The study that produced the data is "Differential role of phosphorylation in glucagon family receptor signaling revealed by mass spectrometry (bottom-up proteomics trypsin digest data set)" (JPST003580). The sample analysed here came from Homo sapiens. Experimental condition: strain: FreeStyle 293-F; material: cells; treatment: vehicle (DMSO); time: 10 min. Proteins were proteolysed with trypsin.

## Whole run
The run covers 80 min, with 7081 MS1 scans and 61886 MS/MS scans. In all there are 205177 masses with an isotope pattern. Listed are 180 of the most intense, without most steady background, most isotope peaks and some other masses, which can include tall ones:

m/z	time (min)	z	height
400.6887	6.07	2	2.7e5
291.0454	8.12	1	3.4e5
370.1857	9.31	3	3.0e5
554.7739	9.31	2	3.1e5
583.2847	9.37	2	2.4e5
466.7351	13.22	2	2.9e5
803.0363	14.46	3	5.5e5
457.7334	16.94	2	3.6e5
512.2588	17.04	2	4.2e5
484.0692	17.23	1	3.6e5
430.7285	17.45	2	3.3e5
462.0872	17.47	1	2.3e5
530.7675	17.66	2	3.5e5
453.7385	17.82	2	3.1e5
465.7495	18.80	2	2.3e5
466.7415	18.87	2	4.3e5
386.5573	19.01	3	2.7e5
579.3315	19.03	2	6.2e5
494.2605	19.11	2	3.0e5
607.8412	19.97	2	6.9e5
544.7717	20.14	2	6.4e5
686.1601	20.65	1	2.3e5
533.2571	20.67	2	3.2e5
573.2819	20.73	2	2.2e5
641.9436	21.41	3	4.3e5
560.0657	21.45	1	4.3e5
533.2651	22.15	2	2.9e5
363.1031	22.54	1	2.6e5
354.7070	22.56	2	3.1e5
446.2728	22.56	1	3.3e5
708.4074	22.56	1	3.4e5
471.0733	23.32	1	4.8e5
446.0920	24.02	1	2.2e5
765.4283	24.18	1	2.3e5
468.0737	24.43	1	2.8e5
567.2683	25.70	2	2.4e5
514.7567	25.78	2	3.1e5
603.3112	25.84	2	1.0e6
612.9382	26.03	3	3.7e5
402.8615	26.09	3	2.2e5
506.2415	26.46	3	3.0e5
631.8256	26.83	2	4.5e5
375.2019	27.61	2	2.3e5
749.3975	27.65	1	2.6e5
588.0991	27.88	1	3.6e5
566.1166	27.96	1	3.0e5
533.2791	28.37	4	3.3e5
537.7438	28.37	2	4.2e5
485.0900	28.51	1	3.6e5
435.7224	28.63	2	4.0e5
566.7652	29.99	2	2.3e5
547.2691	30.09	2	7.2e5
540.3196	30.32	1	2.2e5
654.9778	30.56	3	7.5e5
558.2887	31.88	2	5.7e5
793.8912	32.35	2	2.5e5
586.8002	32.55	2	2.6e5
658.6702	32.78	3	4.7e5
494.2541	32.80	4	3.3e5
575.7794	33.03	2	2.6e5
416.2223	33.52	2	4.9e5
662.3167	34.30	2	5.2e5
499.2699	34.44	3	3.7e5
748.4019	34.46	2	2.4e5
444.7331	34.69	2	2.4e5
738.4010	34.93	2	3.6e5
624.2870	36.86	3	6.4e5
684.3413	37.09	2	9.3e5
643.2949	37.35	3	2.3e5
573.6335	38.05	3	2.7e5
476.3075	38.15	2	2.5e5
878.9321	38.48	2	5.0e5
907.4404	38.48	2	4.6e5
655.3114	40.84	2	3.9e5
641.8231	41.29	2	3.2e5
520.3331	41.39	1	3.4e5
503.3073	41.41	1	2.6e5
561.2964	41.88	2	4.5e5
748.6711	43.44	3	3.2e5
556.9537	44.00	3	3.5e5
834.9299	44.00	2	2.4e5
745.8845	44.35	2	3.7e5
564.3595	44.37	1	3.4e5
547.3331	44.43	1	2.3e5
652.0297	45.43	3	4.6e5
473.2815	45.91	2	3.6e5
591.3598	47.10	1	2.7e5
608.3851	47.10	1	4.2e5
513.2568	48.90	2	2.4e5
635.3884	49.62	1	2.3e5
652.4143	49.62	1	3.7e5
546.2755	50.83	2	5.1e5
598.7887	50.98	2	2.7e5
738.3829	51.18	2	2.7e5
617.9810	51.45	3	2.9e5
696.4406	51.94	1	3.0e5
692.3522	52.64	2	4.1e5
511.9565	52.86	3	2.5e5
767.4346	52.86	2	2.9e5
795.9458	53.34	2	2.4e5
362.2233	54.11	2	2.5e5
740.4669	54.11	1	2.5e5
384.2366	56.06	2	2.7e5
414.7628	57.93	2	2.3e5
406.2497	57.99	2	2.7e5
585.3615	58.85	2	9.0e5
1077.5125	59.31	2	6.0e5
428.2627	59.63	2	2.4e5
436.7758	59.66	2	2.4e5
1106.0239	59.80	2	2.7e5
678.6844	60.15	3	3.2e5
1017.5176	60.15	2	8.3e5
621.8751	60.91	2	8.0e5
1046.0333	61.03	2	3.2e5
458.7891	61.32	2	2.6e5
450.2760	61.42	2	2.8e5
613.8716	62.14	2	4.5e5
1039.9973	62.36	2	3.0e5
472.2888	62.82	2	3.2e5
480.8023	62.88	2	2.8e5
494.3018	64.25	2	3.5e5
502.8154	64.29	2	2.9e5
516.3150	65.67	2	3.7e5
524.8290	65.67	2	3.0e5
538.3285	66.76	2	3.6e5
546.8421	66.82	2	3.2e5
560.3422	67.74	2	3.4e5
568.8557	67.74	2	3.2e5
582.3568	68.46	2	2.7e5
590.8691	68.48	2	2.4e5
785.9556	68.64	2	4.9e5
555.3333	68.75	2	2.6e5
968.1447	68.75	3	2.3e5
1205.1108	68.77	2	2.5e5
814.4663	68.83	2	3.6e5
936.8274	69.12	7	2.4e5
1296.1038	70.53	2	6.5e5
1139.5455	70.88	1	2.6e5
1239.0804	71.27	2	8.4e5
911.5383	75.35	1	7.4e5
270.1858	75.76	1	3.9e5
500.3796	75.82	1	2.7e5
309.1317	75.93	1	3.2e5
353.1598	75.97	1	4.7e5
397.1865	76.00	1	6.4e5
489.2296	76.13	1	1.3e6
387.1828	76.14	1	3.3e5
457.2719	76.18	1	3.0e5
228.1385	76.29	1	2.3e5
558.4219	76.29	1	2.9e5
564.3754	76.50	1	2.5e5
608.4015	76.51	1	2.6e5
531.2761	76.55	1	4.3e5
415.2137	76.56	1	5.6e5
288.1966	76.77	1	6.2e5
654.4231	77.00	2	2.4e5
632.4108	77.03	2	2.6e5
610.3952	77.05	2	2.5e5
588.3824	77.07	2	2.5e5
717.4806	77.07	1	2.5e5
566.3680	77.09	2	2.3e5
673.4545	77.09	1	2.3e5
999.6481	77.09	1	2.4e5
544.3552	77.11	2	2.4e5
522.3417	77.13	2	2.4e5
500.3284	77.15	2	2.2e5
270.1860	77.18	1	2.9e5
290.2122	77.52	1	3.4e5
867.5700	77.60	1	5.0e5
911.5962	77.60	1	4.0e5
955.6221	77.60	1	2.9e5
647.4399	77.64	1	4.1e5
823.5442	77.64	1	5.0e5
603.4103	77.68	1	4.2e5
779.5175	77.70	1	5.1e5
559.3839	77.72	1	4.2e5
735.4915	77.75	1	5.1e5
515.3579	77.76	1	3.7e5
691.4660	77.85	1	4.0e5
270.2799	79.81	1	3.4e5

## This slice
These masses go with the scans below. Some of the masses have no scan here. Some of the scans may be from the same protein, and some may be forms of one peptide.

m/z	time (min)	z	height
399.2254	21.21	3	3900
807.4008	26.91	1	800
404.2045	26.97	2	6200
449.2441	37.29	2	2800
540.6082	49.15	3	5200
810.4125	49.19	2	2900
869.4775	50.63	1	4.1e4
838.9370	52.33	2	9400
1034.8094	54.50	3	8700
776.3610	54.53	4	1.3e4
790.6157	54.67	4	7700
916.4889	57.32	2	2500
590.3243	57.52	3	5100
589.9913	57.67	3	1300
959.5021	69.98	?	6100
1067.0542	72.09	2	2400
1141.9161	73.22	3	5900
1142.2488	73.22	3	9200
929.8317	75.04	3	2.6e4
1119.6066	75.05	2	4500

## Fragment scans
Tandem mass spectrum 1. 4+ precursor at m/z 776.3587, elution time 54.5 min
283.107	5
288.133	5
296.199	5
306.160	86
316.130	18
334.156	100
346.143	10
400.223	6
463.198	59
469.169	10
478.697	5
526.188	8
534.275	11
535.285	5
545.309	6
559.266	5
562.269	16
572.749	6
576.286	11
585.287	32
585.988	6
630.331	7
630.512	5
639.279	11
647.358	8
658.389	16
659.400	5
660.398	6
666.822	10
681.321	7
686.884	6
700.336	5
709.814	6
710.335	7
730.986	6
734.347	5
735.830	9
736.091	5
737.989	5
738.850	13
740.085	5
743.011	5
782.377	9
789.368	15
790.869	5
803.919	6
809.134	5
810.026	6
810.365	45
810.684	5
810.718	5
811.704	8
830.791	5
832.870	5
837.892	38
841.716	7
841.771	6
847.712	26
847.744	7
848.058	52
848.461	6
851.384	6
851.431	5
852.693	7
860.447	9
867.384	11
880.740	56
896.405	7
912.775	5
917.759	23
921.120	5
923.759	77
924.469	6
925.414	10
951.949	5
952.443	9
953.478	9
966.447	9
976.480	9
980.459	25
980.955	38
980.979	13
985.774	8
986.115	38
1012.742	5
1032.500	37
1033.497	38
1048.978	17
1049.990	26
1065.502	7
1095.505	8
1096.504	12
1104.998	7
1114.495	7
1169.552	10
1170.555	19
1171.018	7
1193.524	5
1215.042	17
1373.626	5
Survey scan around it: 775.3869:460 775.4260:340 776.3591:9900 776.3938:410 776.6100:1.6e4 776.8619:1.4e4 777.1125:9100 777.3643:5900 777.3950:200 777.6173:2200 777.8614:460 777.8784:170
Top hit: FWEVISDEHGIDPTGSYHGDSDLQLER (confidence 99%)
From: Tubulin beta-2B chain (TUBB2B, Q9BVA1) (or a close relative)
Fragment ions: 288.133: internal WE-28, 306.160: a2, 316.130: internal WE, 334.156: b2, 400.223: y3-17, 463.198: b3, 469.169: internal SDEH, 534.275: a4, 545.309: y4, 562.269: b4, 576.286: y10-18^2, 585.287: y10^2, 658.389: y5, 666.822: y11^2, 710.335: y12^2, 738.850: y13^2, 789.368: y14^2, 810.026: y22^3, 837.892: y15^2, 847.712: y23^3, 860.447: y7, 880.740: y24^3, 923.759: y25^3, 951.949: y17^2, 952.443: y17^2 M+1, 980.459: y18^2, 980.955: y18^2 M+1, 985.774: y26^3, 1032.500: y9, 1033.497: y9 M+1, 1048.978: y19^2, 1104.998: y20-17^2, 1169.552: y10, 1171.018: y21^2

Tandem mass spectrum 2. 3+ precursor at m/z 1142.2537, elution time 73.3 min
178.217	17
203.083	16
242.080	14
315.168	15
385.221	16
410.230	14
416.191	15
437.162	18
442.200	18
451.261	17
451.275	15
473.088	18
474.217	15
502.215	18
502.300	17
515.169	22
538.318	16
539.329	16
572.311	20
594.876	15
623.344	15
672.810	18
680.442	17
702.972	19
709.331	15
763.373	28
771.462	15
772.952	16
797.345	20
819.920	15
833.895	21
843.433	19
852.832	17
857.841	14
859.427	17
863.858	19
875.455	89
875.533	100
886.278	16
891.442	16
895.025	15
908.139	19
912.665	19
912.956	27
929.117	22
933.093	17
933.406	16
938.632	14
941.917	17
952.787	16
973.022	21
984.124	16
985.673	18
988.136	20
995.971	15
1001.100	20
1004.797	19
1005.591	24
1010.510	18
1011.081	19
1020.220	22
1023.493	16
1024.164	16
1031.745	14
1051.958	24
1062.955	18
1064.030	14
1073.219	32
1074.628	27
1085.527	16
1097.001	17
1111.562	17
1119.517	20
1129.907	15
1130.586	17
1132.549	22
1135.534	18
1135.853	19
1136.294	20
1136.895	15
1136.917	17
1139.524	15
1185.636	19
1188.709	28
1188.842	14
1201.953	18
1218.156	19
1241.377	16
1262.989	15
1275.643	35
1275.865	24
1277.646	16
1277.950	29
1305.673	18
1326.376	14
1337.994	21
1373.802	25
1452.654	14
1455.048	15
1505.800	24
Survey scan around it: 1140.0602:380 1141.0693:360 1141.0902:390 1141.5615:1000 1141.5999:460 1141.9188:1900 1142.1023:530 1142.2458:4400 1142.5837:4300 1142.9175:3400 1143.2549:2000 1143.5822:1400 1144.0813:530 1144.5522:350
Top hit: EEGVSFLINTFEGGGC(cam)GQPSGILAQPTLLYLR picked at isotope +1 (confidence 40%); or something unlisted (confidence 60%)
From: DNA-dependent protein kinase catalytic subunit (PRKDC, P78527), if the peptide is right
Fragment ions: 451.261: y3, 474.217: a5, 502.215: b5, 502.300: y8^2, 771.462: y14^2, 875.455: b8, 875.533: y7, 1074.628: y9

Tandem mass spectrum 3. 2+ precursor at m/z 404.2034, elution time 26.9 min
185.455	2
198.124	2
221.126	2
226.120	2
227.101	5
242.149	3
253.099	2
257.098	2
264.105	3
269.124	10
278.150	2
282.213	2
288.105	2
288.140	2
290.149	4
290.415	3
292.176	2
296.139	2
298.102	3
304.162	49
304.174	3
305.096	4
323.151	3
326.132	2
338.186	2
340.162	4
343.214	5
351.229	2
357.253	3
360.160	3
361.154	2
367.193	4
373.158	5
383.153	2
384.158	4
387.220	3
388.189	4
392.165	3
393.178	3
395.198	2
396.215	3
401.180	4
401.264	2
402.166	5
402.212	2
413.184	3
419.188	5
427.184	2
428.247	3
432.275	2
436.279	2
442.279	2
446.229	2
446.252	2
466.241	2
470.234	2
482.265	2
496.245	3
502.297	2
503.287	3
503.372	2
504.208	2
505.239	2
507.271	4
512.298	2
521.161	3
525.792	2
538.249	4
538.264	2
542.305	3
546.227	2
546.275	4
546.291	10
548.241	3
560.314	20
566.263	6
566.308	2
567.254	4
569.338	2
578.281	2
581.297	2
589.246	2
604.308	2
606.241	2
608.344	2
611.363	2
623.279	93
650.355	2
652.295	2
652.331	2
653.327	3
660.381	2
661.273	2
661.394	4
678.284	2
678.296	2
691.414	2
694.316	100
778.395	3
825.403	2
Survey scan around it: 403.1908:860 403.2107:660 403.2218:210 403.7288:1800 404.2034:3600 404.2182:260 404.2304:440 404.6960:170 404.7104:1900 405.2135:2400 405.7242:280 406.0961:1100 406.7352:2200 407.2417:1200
Top hit: IAGFDER (confidence 99%)
From: DNA-dependent protein kinase catalytic subunit (PRKDC, P78527)
Fragment ions: 242.149: b3, 304.162: y2, 395.198: precursor-18^2, 401.180: y3-18, 402.166: y3-17, 419.188: y3, 548.241: y4-18, 566.263: y4, 623.279: y5, 694.316: y6

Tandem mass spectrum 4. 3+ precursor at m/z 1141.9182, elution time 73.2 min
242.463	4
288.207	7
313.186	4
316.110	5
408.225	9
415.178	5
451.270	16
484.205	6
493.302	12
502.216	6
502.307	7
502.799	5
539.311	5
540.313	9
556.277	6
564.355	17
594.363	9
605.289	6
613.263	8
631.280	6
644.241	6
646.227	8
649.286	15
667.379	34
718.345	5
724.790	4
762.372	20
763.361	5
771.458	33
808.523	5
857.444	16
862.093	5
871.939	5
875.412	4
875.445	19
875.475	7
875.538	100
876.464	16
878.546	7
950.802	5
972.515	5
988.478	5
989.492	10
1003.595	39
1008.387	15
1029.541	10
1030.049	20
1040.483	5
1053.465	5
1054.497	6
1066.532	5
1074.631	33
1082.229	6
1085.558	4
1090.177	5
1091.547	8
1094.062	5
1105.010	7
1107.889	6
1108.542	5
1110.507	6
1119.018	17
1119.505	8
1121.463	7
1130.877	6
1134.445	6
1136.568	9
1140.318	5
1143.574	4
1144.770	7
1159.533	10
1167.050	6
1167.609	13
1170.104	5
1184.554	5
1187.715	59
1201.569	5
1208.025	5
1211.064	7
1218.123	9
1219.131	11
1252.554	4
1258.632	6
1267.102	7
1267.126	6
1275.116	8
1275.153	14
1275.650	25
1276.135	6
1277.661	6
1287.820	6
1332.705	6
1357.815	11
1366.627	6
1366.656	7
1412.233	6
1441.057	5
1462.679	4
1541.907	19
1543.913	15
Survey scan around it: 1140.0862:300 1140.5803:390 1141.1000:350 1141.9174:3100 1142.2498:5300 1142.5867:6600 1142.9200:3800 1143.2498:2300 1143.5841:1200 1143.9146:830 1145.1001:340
Top hit: EEGVSFLINTFEGGGC(cam)GQPSGILAQPTLLYLR (confidence 99%)
From: DNA-dependent protein kinase catalytic subunit (PRKDC, P78527)
Fragment ions: 288.207: y2, 313.186: internal LAQ, 316.110: b3, 415.178: b4, 451.270: y3, 484.205: b5-18, 493.302: y8-18^2, 502.216: b5, 502.307: y8^2, 564.355: y4, 594.363: y10^2, 631.280: b6-18, 649.286: b6, 762.372: b7, 771.458: y14^2, 857.444: b8-18, 875.445: b8, 875.538: y7, 972.515: y18^2, 989.492: b9, 1003.595: y8, 1029.541: y20^2, 1030.049: y20^2 M+1, 1074.631: y9, 1085.558: y21-17^2, 1094.062: y21^2, 1167.609: y22^2, 1187.715: y10, 1218.123: y23^2, 1275.153: y24^2, 1275.650: y24^2 M+1, 1357.815: y12, 1366.656: b12, 1462.679: b14-18, 1541.907: y14

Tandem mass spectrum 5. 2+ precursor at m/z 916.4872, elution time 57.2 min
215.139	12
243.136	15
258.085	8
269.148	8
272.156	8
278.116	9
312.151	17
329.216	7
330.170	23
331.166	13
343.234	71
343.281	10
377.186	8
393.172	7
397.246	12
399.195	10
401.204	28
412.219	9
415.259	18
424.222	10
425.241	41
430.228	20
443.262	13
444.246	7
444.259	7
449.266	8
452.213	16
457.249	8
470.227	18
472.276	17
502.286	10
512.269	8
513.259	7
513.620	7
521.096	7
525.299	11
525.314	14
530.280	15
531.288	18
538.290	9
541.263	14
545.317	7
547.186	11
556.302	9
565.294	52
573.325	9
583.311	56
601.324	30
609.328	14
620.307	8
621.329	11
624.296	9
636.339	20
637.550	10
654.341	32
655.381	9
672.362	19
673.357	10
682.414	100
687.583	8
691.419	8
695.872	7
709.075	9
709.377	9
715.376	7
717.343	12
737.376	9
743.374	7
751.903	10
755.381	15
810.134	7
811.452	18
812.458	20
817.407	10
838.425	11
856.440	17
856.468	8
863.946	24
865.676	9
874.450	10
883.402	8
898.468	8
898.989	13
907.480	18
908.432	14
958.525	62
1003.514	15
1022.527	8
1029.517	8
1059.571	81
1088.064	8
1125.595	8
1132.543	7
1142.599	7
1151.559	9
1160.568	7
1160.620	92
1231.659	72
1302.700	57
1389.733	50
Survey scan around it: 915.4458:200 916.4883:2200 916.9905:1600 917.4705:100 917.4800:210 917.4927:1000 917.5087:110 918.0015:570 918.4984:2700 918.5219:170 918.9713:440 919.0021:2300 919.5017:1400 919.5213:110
Top hit: LESLSAATTFEPLEPVK (confidence 99%)
From: Nuclear pore complex protein Nup93 (NUP93, Q8N1F7)
Fragment ions: 215.139: a2, 243.136: b2, 312.151: b3-18, 330.170: b3, 343.234: y3, 425.241: b4-18, 472.276: y4, 502.286: a5, 512.269: b5-18, 530.280: b5, 573.325: a6, 583.311: b6-18, 601.324: b6, 654.341: b7-18, 672.362: b7, 682.414: y6, 751.903: y14^2, 755.381: b8-18, 811.452: y7, 856.440: b9-18, 874.450: b9, 907.480: precursor-18^2, 958.525: y8, 1003.514: b10-18, 1059.571: y9, 1132.543: b11-18, 1142.599: y10-18, 1160.620: y10, 1231.659: y11, 1302.700: y12, 1389.733: y13

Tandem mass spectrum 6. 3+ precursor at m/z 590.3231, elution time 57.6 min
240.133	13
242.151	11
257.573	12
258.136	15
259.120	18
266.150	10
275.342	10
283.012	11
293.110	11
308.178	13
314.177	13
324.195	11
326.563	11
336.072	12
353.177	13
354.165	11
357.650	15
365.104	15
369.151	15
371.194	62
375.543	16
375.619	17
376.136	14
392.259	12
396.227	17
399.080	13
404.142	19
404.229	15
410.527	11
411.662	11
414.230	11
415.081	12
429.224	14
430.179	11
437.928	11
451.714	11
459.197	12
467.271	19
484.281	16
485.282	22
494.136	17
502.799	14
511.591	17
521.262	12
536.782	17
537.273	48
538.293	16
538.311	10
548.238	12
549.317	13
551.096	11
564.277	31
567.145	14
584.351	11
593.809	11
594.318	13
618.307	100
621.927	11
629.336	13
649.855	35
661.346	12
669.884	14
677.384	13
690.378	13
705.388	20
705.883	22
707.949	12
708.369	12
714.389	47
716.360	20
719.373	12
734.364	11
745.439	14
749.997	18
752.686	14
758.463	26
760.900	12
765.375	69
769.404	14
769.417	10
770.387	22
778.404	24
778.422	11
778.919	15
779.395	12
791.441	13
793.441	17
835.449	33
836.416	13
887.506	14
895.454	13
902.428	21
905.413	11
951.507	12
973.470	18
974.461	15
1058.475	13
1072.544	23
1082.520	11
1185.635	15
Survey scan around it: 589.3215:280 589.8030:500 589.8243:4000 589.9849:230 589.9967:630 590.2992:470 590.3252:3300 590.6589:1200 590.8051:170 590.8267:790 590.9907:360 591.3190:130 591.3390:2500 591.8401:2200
Top hit: VLEQ(deam)LIVAHFPMQSR (confidence 50%); or VLEQLIVAHFPMQSR picked at isotope +1 (confidence 45%)
From: DNA-dependent protein kinase catalytic subunit (PRKDC, P78527)
Fragment ions, taking the likeliest candidate: 324.195: b3-18, 451.714: y7^2, 502.799: b9^2, 521.262: y4, 536.782: y9^2, 618.307: y5, 649.855: y11^2, 690.378: b12^2, 705.388: y12-18^2, 705.883: y12-18^2 M+1, 714.389: y12^2, 765.375: y6, 770.387: y13-17^2, 835.449: y14^2, 902.428: y7, 973.470: y8, 1072.544: y9, 1185.635: y10

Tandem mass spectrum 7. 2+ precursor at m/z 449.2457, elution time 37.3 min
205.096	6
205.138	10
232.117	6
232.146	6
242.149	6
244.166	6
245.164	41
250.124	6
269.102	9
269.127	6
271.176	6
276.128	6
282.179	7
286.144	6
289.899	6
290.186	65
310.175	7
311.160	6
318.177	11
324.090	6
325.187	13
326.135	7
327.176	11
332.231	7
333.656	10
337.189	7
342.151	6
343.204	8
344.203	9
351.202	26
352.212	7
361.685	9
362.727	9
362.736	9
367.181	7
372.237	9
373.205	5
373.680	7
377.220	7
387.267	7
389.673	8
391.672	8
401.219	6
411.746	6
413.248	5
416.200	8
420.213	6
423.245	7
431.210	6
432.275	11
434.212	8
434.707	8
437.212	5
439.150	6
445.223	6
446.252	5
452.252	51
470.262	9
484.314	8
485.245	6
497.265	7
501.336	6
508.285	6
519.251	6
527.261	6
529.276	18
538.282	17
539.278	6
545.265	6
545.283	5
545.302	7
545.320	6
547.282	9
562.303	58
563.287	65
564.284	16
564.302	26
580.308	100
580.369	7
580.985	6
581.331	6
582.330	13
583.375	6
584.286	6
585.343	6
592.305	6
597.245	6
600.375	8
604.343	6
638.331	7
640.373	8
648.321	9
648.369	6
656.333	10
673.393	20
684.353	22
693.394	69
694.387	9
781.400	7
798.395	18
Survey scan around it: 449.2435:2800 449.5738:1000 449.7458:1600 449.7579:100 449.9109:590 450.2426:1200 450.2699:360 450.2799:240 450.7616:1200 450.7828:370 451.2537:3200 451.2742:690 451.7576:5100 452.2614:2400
Top hit: (cam)-FIQTFGK (confidence 75%); or something unlisted (confidence 25%)
From: DNA-dependent protein kinase catalytic subunit (PRKDC, P78527), if the peptide is right
Fragment ions: 205.096: b1, 290.186: a2, 318.177: b2, 351.202: y3, 452.252: y4, 529.276: b4-18, 547.282: b4, 562.303: y5-18, 563.287: y5-17, 580.308: y5, 693.394: y6

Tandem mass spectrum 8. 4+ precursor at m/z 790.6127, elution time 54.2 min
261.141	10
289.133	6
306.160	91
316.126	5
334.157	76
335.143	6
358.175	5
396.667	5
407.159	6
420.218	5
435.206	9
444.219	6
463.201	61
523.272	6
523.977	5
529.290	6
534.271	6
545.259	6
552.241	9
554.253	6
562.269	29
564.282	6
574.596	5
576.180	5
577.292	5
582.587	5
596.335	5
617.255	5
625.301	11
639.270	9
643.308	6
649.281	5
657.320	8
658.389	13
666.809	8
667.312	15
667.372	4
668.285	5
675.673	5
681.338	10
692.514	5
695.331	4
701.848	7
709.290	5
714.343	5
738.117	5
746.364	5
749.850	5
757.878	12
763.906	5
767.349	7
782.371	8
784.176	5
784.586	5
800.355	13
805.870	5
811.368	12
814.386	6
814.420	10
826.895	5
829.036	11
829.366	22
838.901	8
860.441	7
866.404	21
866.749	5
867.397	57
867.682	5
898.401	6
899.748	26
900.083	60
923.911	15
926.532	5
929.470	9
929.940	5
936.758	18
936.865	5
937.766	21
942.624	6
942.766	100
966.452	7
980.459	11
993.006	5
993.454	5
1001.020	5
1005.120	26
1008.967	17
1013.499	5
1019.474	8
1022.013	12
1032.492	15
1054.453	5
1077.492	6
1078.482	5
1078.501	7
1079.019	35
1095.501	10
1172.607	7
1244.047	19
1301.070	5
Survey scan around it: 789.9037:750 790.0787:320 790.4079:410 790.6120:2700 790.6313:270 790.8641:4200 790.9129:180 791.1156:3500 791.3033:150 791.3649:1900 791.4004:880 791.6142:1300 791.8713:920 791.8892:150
Relative to scan 1, this peptide measures about 57.02 Da heavier. Recurring here: that scan's b2, b3, b4, y5, y7 and y9. Moved by the same mass, divided by the ion's charge: that scan's y11^2 to 695.331, y13^2 to 767.349, y15^2 to 866.404, y17^2 to 980.459, y18^2 to 1008.967.
Top hit: FWEVISDEHGIDPTGSYH(cam)GDSDLQLER (confidence 65%); or FWEVISDEHGIDPTGSYHGD(cam)SDLQLER (confidence 5%); or something unlisted (confidence 30%)
From: Tubulin beta-2B chain (TUBB2B, Q9BVA1) (or a close relative), if the peptide is right
Fragment ions, taking the likeliest candidate: 306.160: a2, 334.157: b2, 435.206: a3, 463.201: b3, 534.271: a4, 562.269: b4, 657.320: b11^2, 658.389: y5, 695.331: y11^2, 767.349: y13^2, 829.036: y22^3, 829.366: y22^3 M+1, 860.441: y7, 866.404: y15^2, 899.748: y24^3, 900.083: y24^3 M+1, 923.911: y16^2, 942.766: y25^3, 980.459: y17^2, 1008.967: y18^2, 1032.492: y9, 1077.492: y19^2

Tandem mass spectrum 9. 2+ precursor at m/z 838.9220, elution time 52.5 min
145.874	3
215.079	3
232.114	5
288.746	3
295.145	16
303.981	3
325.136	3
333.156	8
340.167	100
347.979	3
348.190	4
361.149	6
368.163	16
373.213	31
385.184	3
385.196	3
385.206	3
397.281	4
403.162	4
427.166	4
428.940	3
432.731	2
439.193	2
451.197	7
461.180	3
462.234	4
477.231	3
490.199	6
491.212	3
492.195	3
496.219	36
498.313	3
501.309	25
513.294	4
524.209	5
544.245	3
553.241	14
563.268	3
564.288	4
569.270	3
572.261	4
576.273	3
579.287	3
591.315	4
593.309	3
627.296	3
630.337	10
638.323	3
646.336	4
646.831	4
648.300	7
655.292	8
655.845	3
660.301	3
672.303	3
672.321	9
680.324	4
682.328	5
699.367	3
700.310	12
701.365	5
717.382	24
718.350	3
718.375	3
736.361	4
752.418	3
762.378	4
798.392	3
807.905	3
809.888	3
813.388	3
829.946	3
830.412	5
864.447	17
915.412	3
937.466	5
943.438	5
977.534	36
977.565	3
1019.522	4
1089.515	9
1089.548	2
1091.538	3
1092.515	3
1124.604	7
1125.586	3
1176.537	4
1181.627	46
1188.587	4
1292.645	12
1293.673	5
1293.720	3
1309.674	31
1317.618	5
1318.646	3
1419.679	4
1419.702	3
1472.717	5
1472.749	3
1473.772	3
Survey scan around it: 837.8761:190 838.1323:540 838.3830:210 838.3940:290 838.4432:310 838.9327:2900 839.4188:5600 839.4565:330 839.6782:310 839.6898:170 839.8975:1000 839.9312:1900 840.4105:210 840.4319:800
Top hit: (cam)-FYQGFLFSEKPEK (confidence 90%)
From: DNA-dependent protein kinase catalytic subunit (PRKDC, P78527)
Fragment ions: 333.156: internal QGF, 340.167: a2, 348.190: internal LFS, 368.163: b2, 373.213: y3, 432.731: y7^2, 496.219: b3, 501.309: y4, 553.241: b4, 591.315: y10^2, 630.337: y5, 646.336: y11-18^2, 646.831: y11-17^2, 672.321: a5, 699.367: y6-18, 700.310: b5, 717.382: y6, 813.388: b6, 830.412: precursor-17^2, 864.447: y7, 943.438: b7-17, 977.534: y8, 1124.604: y9, 1176.537: b9, 1181.627: y10, 1292.645: y11-17, 1309.674: y11, 1472.749: y12

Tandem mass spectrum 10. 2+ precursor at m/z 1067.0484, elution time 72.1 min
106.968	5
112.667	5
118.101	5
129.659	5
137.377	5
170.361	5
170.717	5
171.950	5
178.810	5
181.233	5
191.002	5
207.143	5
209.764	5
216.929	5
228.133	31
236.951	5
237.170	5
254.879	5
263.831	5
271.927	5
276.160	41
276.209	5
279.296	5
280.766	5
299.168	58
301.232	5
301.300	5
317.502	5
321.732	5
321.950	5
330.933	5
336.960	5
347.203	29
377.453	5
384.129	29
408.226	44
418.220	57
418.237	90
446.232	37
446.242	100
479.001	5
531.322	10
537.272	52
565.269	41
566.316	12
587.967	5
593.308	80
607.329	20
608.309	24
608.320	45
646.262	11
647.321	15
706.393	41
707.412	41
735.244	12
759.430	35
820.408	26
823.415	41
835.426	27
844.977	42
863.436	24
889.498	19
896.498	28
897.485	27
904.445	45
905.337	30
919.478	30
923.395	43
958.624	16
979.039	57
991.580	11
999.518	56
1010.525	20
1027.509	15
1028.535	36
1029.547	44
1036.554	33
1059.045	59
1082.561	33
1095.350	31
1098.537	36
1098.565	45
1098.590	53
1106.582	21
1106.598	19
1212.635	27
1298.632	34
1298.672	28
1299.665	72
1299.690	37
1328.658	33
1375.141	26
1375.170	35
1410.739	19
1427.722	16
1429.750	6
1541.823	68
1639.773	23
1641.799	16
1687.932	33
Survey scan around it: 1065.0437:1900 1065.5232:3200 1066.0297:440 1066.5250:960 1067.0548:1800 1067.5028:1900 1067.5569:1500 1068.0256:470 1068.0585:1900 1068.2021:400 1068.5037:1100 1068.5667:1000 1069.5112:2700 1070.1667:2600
Top hit: (cam)-AVAFFLESIAMHDIIAAEK (confidence 40%); or something unlisted (confidence 60%)
From: DNA-dependent protein kinase catalytic subunit (PRKDC, P78527), if the peptide is right
Fragment ions: 228.133: b2, 276.160: y2, 299.168: b3, 408.226: internal FFL, 418.237: y4, 446.242: b4, 531.322: y5, 537.272: internal FFLE, 593.308: b5, 706.393: b6, 759.430: y7, 835.426: b7, 896.498: y8, 904.445: b8-18, 1027.509: y9, 1098.565: y10, 1106.582: b10, 1298.672: y12, 1427.722: y13

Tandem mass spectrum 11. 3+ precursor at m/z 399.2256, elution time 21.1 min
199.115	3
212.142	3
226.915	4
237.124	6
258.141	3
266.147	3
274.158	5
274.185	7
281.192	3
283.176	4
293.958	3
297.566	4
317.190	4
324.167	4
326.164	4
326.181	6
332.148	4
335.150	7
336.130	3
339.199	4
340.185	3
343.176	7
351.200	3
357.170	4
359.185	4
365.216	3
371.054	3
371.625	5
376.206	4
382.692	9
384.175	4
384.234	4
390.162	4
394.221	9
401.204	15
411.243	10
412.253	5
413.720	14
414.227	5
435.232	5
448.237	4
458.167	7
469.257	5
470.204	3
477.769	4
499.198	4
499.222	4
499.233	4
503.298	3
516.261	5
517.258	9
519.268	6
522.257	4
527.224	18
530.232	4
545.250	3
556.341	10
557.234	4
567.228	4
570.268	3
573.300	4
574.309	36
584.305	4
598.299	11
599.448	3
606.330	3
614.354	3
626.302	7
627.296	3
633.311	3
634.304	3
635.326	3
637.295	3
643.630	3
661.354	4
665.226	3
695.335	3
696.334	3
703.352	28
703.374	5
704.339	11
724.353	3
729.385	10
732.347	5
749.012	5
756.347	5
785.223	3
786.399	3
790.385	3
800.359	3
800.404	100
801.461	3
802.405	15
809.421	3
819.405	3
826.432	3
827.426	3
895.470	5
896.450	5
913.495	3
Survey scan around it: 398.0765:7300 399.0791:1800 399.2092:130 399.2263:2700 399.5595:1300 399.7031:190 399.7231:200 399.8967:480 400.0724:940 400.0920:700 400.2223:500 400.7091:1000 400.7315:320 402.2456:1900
Top hit: GKPLPEYHVR (confidence 99%)
From: DNA-dependent protein kinase catalytic subunit (PRKDC, P78527)
Fragment ions: 266.147: b3-17, 274.185: y2, 283.176: b3, 340.185: internal LPE, 343.176: y5-18^2, 390.162: internal PEY, 394.221: y3-17, 411.243: y3, 448.237: y7-18^2, 527.224: internal PEYH, 574.309: y4, 703.352: y5, 800.404: y6, 895.470: y7-18, 913.495: y7

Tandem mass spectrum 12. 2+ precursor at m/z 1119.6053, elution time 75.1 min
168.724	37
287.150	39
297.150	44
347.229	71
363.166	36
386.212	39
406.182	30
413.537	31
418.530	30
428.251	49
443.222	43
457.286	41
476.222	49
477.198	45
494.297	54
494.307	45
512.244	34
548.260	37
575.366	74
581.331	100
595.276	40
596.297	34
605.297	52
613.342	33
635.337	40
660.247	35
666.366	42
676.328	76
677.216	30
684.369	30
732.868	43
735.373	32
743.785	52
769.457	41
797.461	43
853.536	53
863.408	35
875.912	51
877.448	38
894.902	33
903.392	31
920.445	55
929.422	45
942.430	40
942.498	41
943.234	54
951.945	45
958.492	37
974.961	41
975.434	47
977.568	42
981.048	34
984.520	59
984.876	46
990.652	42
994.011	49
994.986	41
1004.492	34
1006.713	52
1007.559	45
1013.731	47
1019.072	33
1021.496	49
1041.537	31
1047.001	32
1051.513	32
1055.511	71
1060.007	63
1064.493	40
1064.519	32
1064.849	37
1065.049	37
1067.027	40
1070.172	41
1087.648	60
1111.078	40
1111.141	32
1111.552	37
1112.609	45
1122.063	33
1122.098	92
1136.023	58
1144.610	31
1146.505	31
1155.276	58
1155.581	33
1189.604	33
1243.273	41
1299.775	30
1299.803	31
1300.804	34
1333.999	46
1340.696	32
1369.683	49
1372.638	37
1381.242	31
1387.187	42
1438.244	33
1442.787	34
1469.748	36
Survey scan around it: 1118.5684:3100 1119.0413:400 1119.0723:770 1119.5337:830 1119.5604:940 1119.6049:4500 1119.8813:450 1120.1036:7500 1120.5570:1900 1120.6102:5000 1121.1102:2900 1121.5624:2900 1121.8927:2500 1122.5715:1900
Top hit: (cam)-LQSVQALTEIQEFISFISK (confidence 40%); or something unlisted (confidence 60%)
From: DNA-dependent protein kinase catalytic subunit (PRKDC, P78527), if the peptide is right
Fragment ions: 347.229: y3, 494.297: y4, 581.331: y5, 596.297: b5-17, 613.342: b5, 666.366: b6-18, 684.369: b6, 769.457: a7, 797.461: b7, 1111.078: precursor-17^2, 1340.696: y11

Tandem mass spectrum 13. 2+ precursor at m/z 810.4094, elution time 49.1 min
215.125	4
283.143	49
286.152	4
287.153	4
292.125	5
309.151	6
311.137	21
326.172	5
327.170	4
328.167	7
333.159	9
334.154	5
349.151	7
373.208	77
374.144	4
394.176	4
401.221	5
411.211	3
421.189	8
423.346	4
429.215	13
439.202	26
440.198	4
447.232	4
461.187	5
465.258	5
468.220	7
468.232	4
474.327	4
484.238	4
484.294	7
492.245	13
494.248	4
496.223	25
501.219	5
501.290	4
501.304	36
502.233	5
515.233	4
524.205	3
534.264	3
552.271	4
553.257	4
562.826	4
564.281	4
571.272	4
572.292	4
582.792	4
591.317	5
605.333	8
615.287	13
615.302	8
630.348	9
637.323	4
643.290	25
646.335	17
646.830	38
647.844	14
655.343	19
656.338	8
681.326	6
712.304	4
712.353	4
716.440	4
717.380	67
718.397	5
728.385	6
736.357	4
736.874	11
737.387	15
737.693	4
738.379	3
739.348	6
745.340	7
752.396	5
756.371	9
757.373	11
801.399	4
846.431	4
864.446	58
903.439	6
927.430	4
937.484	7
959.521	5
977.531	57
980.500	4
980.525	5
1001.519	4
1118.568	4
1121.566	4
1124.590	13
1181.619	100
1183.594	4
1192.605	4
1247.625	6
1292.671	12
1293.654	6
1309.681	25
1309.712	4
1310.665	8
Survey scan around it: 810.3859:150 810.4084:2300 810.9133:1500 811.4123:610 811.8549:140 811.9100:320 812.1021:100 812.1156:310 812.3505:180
Compared with scan 9, the neutral mass is about 57.03 Da lighter. Recurring here: that scan's y5, y6, y7, y8, y9, y10, y10^2 and y11. Moved by the same mass: that scan's b2 to 311.137, b3 to 439.202, b4 to 496.223, b5 to 643.290, b6 to 756.371.
Top hit: FYQGFLFSEKPEK (confidence 99%)
From: DNA-dependent protein kinase catalytic subunit (PRKDC, P78527)
Fragment ions: 283.143: a2, 311.137: b2, 349.151: internal YQG, 373.208: y3, 421.189: b3-18, 439.202: b3, 484.238: internal EKPE, 492.245: internal FSEK, 496.223: b4, 501.304: y4, 582.792: y10-17^2, 591.317: y10^2, 615.302: b10-18^2, 630.348: y5, 643.290: b5, 646.335: y11-18^2, 646.830: y11-17^2, 655.343: y11^2, 717.380: y6, 736.874: y12^2, 739.348: b6-17, 756.371: b6, 801.399: precursor-18^2, 846.431: y7-18, 864.446: y7, 903.439: b7, 959.521: y8-18, 977.531: y8, 1124.590: y9, 1181.619: y10, 1247.625: b10, 1292.671: y11-17, 1309.681: y11

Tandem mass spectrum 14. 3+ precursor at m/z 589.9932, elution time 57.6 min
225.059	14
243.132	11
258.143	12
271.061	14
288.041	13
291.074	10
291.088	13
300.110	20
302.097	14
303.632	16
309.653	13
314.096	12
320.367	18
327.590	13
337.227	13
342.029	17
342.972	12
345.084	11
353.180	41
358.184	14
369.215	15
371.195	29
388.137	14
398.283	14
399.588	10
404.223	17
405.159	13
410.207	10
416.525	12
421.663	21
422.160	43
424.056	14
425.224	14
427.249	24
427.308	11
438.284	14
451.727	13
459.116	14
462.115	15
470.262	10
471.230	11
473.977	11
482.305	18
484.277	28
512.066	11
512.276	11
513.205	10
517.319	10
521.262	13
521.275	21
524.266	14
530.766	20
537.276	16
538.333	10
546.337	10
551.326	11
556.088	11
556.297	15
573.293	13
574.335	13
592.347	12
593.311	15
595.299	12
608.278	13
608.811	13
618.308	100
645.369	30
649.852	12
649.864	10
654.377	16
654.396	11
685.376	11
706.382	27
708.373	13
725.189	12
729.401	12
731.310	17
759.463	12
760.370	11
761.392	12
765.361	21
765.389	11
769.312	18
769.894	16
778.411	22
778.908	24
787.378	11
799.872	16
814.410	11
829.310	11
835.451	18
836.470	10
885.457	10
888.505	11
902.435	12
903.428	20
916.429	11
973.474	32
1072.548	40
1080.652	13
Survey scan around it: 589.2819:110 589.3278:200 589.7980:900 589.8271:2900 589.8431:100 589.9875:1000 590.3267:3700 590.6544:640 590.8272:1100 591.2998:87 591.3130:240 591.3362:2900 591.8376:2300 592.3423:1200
Top hit: VLEQLIVAHFPMQSR (confidence 99%)
From: DNA-dependent protein kinase catalytic subunit (PRKDC, P78527)
Fragment ions: 309.653: y5^2, 451.727: y7^2, 470.262: b4, 593.311: y10^2, 618.308: y5, 649.852: y11^2, 765.361: y6, 769.894: y13-17^2, 778.411: y13^2, 778.908: y13^2 M+1, 902.435: y7, 973.474: y8, 1072.548: y9

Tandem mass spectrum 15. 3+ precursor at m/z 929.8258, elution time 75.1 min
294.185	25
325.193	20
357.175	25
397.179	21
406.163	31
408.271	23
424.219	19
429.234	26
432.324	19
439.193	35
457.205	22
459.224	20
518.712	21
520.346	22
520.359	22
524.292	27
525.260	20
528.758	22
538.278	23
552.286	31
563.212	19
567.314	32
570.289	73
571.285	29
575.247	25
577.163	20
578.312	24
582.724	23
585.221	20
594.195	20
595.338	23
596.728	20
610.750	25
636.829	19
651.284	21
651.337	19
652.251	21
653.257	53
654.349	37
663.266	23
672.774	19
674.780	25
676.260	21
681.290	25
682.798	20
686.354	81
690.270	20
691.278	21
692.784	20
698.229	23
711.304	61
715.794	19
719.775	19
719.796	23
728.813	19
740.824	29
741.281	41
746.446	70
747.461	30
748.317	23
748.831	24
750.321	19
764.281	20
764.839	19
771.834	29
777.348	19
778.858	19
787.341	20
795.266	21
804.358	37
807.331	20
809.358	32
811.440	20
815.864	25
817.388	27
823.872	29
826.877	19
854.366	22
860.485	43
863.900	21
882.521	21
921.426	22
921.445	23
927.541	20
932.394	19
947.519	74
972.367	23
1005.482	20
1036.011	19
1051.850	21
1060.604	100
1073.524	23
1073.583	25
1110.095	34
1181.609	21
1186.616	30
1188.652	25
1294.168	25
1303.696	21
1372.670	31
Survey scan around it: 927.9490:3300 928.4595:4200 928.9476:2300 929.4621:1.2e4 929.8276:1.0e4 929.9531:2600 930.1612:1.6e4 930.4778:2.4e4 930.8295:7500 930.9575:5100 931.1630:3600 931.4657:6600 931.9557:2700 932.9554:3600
Top hit: LDQGGVIQDFINALDQLSNPELLFK (confidence 99%)
From: DNA-dependent protein kinase catalytic subunit (PRKDC, P78527)
Fragment ions: 294.185: y2, 357.175: b3, 397.179: b4-17, 520.346: y4, 552.286: b6-18, 570.289: b6, 746.446: y6, 811.440: b8, 860.485: y7, 947.519: y8, 1060.604: y9, 1073.524: b10, 1186.616: b11, 1188.652: y10, 1303.696: y11

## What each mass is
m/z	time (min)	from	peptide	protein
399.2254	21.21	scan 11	GKPLPEYHVR	PRKDC
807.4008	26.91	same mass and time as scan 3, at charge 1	IAGFDER	PRKDC
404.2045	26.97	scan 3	IAGFDER	PRKDC
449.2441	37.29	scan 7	(cam)-FIQTFGK (uncertain)	PRKDC, if the peptide is right
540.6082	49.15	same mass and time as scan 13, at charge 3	FYQGFLFSEKPEK	PRKDC
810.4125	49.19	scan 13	FYQGFLFSEKPEK	PRKDC
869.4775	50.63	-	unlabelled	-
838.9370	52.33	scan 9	(cam)-FYQGFLFSEKPEK	PRKDC
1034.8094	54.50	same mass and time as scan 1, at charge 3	FWEVISDEHGIDPTGSYHGDSDLQLER	TUBB2B (or a close relative)
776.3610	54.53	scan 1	FWEVISDEHGIDPTGSYHGDSDLQLER	TUBB2B (or a close relative)
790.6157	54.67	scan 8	FWEVISDEHGIDPTGSYH(cam)GDSDLQLER (uncertain)	TUBB2B (or a close relative), if the peptide is right
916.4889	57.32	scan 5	LESLSAATTFEPLEPVK	NUP93
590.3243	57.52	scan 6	VLEQ(deam)LIVAHFPMQSR (uncertain)	PRKDC
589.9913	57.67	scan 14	VLEQLIVAHFPMQSR	PRKDC
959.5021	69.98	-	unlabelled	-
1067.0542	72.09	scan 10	(cam)-AVAFFLESIAMHDIIAAEK (only a guess)	PRKDC, if the peptide is right
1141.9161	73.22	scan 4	EEGVSFLINTFEGGGC(cam)GQPSGILAQPTLLYLR	PRKDC
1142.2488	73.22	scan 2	EEGVSFLINTFEGGGC(cam)GQPSGILAQPTLLYLR picked at isotope +1 (only a guess)	PRKDC, if the peptide is right
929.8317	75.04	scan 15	LDQGGVIQDFINALDQLSNPELLFK	PRKDC
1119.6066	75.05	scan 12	(cam)-LQSVQALTEIQEFISFISK (only a guess)	PRKDC, if the peptide is right

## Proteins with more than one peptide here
- Scans 3, 4, 6, 9, 11, 13, 14 and 15: 6 peptides of DNA-dependent protein kinase catalytic subunit (PRKDC, P78527). These scans cover residues 1214-1245, 1713-1727, 1961-1973, 3562-3586 and 3709-3725 of its 4128 residues. Scans 2, 7, 10 and 12 may belong here too.